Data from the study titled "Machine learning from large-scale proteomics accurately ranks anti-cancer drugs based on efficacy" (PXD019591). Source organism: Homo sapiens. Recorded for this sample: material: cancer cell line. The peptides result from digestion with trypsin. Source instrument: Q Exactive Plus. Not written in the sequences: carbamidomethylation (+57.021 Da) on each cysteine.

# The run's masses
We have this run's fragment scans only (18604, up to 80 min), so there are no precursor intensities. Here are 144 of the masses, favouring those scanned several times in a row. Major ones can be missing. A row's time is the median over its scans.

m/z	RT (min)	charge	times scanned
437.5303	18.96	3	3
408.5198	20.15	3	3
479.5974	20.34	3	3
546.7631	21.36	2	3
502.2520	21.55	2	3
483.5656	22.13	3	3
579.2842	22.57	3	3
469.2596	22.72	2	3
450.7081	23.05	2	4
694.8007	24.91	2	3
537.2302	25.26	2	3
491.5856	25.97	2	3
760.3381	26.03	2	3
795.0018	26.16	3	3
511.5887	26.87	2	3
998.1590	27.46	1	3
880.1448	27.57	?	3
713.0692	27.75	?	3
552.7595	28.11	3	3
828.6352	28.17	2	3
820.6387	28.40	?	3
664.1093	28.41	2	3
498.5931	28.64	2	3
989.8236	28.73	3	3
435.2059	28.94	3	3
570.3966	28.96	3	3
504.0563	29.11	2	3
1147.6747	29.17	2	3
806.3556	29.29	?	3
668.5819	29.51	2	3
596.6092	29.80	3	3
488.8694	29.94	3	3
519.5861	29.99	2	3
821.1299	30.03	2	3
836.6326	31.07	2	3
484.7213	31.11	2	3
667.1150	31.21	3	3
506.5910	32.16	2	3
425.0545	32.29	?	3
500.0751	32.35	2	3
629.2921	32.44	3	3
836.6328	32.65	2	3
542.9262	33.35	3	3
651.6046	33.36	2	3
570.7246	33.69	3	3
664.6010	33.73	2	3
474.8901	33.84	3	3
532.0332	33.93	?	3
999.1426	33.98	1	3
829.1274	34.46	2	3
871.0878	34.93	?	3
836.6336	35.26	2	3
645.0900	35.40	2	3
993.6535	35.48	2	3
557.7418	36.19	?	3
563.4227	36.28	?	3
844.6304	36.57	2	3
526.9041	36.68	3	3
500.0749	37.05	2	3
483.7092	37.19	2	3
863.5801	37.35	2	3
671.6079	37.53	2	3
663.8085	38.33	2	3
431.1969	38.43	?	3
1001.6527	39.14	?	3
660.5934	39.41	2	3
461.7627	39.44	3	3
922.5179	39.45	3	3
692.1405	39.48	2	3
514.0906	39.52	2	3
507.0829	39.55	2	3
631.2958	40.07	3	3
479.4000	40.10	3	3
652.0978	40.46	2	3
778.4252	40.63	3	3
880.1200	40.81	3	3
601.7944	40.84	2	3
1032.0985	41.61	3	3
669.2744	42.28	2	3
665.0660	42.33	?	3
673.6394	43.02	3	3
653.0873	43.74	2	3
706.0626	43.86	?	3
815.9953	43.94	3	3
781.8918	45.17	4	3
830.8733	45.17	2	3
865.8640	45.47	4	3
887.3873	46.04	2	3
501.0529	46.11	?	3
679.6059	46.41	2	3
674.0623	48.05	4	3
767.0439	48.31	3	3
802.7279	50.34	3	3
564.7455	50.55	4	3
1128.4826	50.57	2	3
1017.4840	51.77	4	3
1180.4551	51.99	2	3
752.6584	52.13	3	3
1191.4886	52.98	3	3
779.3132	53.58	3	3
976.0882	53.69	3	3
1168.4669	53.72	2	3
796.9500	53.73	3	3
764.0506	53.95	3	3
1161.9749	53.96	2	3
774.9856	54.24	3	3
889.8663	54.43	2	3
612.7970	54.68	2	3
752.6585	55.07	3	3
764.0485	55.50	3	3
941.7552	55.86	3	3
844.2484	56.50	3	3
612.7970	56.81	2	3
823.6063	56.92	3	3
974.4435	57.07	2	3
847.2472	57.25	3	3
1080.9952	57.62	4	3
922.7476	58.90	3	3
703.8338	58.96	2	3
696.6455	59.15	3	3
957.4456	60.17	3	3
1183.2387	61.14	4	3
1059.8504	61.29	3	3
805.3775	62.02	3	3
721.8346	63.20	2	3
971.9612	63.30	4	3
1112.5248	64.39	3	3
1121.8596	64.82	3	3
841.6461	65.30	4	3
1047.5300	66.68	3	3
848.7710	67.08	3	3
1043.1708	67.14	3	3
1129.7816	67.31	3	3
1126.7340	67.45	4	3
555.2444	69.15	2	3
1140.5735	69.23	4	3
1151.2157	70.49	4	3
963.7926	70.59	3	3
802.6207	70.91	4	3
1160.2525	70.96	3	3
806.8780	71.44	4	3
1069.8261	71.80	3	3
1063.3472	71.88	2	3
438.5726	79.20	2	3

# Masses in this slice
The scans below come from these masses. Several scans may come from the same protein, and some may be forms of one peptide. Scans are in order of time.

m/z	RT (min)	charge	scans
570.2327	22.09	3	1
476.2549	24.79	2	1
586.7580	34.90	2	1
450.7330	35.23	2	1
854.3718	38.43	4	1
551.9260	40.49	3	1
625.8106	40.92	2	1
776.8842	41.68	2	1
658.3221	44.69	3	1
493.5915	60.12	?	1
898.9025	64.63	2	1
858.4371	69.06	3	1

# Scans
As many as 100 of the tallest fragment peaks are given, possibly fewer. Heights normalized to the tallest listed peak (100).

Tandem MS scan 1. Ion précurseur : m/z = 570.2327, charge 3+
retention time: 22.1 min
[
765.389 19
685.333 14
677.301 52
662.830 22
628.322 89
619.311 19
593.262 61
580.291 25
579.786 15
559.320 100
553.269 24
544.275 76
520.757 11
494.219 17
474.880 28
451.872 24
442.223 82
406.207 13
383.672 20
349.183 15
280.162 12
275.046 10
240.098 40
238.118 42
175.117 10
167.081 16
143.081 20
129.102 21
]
What each peak is: y1+ = 175.117, y5++ = 280.162, y3+ = 349.183, y12+++ = 451.872, y10-H3PO4++ = 544.275, y5+ = 559.320, y11-H3PO4++ = 579.786, y10++ = 593.262, y12-H3PO4++ = 628.322, y12++ = 677.301, y7-H3PO4+ = 765.389
Match: STS[+79.9663]PAGQHHS[+79.9663]PISSR 65%; else S[+79.9663]TSPAGQHHS[+79.9663]PISSR 25%; else ST[+79.9663]SPAGQHHS[+79.9663]PISSR 5%
The doubt is over which residue is modified.

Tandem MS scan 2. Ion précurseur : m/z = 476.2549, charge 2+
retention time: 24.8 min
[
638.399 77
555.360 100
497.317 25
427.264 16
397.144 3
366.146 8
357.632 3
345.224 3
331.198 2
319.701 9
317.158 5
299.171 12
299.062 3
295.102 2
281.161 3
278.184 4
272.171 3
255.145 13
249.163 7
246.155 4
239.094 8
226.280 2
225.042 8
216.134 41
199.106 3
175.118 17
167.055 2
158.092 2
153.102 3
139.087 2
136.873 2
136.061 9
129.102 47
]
What each peak is: y1-NH3+ = 158.092, y1+ = 175.118, b2-NH3+ = 199.106, b2+ = 216.134, y2+ = 246.155, y5++ = 278.184, b3-H3PO4+ = 299.171, y6-H3PO4++ = 319.701, y3+ = 345.224, b3+ = 397.144, prec-H3PO4++ = 427.264, y5+ = 555.360, y6-H3PO4+ = 638.399
Match: SKT[+79.9663]PLVAR 99%

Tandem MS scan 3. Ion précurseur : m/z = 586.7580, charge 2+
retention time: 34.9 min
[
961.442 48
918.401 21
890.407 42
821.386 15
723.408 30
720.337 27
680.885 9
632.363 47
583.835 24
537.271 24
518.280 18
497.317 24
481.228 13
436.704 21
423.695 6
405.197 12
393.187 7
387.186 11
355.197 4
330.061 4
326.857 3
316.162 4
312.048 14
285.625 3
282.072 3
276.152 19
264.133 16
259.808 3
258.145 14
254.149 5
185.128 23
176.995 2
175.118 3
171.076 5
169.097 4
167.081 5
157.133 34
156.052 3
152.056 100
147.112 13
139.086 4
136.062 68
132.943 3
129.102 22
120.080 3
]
What each peak is: y1-H2O+ = 129.102, y1+ = 147.112, a2+ = 157.133, b2+ = 185.128, b3-H3PO4+ = 254.149, y2-H2O+ = 258.145, y2+ = 276.152, b4-H3PO4+ = 355.197, y3-H2O+ = 387.186, y3+ = 405.197, y9-H3PO4++ = 481.228, y4+ = 518.280, y6+ = 720.337, y7+ = 821.386, y8-H3PO4+ = 890.407, y9-H3PO4+ = 961.442
Match: LAS[+79.9663]TSDIEEK 99%

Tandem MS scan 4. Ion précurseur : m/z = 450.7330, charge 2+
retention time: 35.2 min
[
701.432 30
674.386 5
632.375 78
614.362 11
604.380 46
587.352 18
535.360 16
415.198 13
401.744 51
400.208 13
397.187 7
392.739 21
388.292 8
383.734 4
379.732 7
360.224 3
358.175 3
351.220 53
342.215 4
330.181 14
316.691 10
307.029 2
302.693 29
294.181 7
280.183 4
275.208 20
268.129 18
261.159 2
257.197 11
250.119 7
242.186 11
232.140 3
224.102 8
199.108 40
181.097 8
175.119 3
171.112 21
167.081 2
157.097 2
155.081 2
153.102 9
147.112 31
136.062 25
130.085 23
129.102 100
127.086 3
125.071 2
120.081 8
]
What each peak is: imm(F) = 120.081, y1-H2O+ = 129.102, y1-NH3+ = 130.085, y1+ = 147.112, a2+ = 171.112, b2-H2O+ = 181.097, b2+ = 199.108, LK internal = 242.186, y2-H2O+ = 257.197, FL internal = 261.159, b3-H3PO4+ = 268.129, y2+ = 275.208, y5-H3PO4++ = 302.693, y6-H3PO4++ = 351.220, y3+ = 388.292, y6++ = 400.208, prec-H3PO4++ = 401.744, b4-H3PO4+ = 415.198, y4+ = 535.360, y5-H3PO4+ = 604.380, y6-H3PO4+ = 701.432
Match: TPS[+79.9663]FLKK 98%

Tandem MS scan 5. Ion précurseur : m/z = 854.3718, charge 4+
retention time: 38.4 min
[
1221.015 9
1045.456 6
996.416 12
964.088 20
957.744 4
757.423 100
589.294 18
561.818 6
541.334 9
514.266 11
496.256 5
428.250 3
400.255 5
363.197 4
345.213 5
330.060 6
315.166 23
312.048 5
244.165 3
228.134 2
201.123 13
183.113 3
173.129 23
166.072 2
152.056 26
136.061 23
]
What each peak is: a2+ = 173.129, b2-H2O+ = 183.113, b2+ = 201.123, b3+ = 315.166, y3+ = 363.197, a4+ = 400.255, b4+ = 428.250, y5+ = 589.294, y27+++ = 996.416, y10-H3PO4+ = 1045.456
Match: SLNIPVNHGPQEESCGSSQLHENSGS[+79.9663]PETSR 45%; else SLNIPVNHGPQEESCGSSQLHENS[+79.9663]GSPETSR 10%; else something unlisted 45%
The doubt is over which residue is modified.

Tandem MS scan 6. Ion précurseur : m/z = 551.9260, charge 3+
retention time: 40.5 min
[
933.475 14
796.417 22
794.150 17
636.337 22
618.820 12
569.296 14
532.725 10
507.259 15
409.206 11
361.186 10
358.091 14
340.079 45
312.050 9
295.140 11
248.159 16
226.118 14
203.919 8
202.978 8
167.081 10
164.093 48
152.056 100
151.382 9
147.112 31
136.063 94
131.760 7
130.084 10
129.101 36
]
What each peak is: y1-H2O+ = 129.101, y1-NH3+ = 130.084, y1+ = 147.112, y2+ = 248.159, y5+ = 569.296, y11++ = 636.337, y7+ = 796.417, y8+ = 933.475
Match: QSS[+79.9663]PQLHNLASYTK 70%; else QS[+79.9663]SPQLHNLASYTK 20%
The doubt is over which residue is modified.

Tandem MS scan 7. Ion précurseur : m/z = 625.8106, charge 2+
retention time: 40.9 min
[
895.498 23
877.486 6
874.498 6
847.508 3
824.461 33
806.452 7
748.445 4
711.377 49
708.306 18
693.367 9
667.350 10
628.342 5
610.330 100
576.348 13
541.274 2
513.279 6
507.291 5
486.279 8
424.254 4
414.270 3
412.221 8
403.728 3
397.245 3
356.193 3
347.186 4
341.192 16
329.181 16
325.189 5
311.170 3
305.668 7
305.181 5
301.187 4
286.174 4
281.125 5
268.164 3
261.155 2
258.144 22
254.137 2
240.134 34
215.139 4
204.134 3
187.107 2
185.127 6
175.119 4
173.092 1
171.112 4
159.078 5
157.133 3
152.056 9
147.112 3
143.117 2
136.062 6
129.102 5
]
What each peak is: VA-CO internal = 143.117, AL-CO internal = 157.133, b2+ = 159.078, VA internal = 171.112, TA internal = 173.092, y1+ = 175.119, AL internal = 185.127, SV internal = 187.107, LT internal = 215.139, b3-H2O+ = 240.134, b3+ = 258.144, ALT-H2O internal = 268.164, ALT internal = 286.174, a4+ = 301.187, y6-H3PO4++ = 305.668, b4-H2O+ = 311.170, b4+ = 329.181, y3-H3PO4+ = 341.192, y7-H3PO4++ = 356.193, b5-H2O+ = 424.254, y5-H3PO4+ = 513.279, y6-H3PO4+ = 610.330, y6+ = 708.306, y7-H3PO4+ = 711.377, y8-H3PO4+ = 824.461, y9-H3PO4+ = 895.498
Match: ASVALTPTAPS[+79.9663]R 95%

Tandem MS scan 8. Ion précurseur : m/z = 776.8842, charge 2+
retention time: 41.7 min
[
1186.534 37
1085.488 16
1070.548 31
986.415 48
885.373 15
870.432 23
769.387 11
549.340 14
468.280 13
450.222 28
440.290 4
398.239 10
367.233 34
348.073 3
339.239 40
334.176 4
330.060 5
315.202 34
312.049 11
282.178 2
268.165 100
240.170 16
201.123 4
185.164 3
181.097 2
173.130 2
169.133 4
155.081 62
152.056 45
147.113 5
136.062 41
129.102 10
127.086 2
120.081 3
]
What each peak is: a2+ = 127.086, y1-H2O+ = 129.102, y1+ = 147.113, b2+ = 155.081, y2-NH3+ = 201.123, a3+ = 240.170, b3+ = 268.165, y3+ = 315.202, a4+ = 339.239, b4+ = 367.233, y4-H3PO4+ = 398.239, b5+ = 468.280, b6-H2O+ = 549.340, y8+ = 885.373, y9+ = 986.415, y10+ = 1085.488, y11+ = 1186.534
Match: PGLVTVTSSQST[+79.9663]PAK 75%; else PGLVTVTSSQS[+79.9663]TPAK 15%; else PGLVTVTSS[+79.9663]QSTPAK 5%
The doubt is over which residue is modified.

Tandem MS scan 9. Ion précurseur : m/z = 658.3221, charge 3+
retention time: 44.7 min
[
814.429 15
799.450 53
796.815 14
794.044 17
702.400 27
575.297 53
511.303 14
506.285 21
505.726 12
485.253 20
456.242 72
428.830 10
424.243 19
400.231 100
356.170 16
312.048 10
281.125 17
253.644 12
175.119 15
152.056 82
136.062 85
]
What each peak is: y1+ = 175.119, y4++ = 253.644, y7++ = 400.231, y4+ = 506.285, y6+ = 702.400, y7+ = 799.450
Match: GNNFNHIS[+79.9663]PIPPVPHPR 90%

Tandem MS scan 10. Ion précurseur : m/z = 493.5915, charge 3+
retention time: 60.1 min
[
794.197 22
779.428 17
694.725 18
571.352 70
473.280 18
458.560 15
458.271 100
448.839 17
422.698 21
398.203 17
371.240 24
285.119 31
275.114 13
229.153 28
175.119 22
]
What each peak is: y1+ = 175.119, b3-H3PO4+ = 285.119, y3+ = 371.240, b4-H3PO4+ = 398.203, y4+ = 458.271, y5+ = 571.352
Match: SQS[+79.9663]LPTTLLSPVR 50%; else S[+79.9663]QSLPTTLLSPVR 40%
The doubt is over which residue is modified.

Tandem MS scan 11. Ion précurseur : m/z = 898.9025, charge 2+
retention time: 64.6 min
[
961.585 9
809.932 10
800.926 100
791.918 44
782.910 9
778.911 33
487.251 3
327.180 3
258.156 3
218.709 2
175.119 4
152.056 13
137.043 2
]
What each peak is: y1+ = 175.119, b2+ = 258.156, b3-H3PO4+ = 327.180, y8+ = 961.585
Match: RTS[+79.9663]S[+79.9663]EDNLYLAVLR 85%; else something unlisted 15%

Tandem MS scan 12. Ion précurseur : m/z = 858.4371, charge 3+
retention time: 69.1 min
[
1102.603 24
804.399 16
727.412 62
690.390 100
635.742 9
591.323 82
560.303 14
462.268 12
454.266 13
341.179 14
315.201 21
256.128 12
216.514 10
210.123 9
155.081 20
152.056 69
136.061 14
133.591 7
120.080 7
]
What each peak is: imm(F) = 120.080, PG internal = 155.081, PGT internal = 256.128, y3+ = 315.201, b3+ = 341.179, b4+ = 454.266, y4+ = 462.268, b5+ = 591.323, b6+ = 690.390, y7+ = 727.412, b10+ = 1102.603
Match: [+42.0106]-AQVLHVPAPFPGTPGPAS[+79.9663]PPAFPAK 75%; else [+42.0106]-AQVLHVPAPFPGT[+79.9663]PGPASPPAFPAK 15%
The doubt is over which residue is modified.

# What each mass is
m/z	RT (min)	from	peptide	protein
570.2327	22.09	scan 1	STS[+79.9663]PAGQHHS[+79.9663]PISSR (site uncertain)	ZC3H13
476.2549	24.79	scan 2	SKT[+79.9663]PLVAR	ITPRID2
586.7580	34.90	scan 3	LAS[+79.9663]TSDIEEK	PPP1R12A
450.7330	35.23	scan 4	TPS[+79.9663]FLKK	ADD3 (or a close relative)
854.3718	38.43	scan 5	SLNIPVNHGPQEESCGSSQLHENSGS[+79.9663]PETSR (only a guess)	RIPK2, if the peptide is right
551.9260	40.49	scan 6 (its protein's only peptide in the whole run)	QSS[+79.9663]PQLHNLASYTK (site uncertain)	DNMBP (rests on one peptide)
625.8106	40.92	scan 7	ASVALTPTAPS[+79.9663]R	ITPRID2
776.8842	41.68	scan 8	PGLVTVTSSQST[+79.9663]PAK (site uncertain)	DTL
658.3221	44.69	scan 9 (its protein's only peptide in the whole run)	GNNFNHIS[+79.9663]PIPPVPHPR	PALMD (rests on one peptide)
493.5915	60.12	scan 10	SQS[+79.9663]LPTTLLSPVR (site uncertain)	ITPRID2
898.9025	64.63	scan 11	RTS[+79.9663]S[+79.9663]EDNLYLAVLR	PLEC
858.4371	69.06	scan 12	[+42.0106]-AQVLHVPAPFPGTPGPAS[+79.9663]PPAFPAK (site uncertain)	KANK2

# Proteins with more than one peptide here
- Scans 2, 7 and 10: 3 peptides of Protein ITPRID2 (ITPRID2, P28290). These scans cover residues 737-749, 1138-1145 and 1151-1162 of its 1259 residues.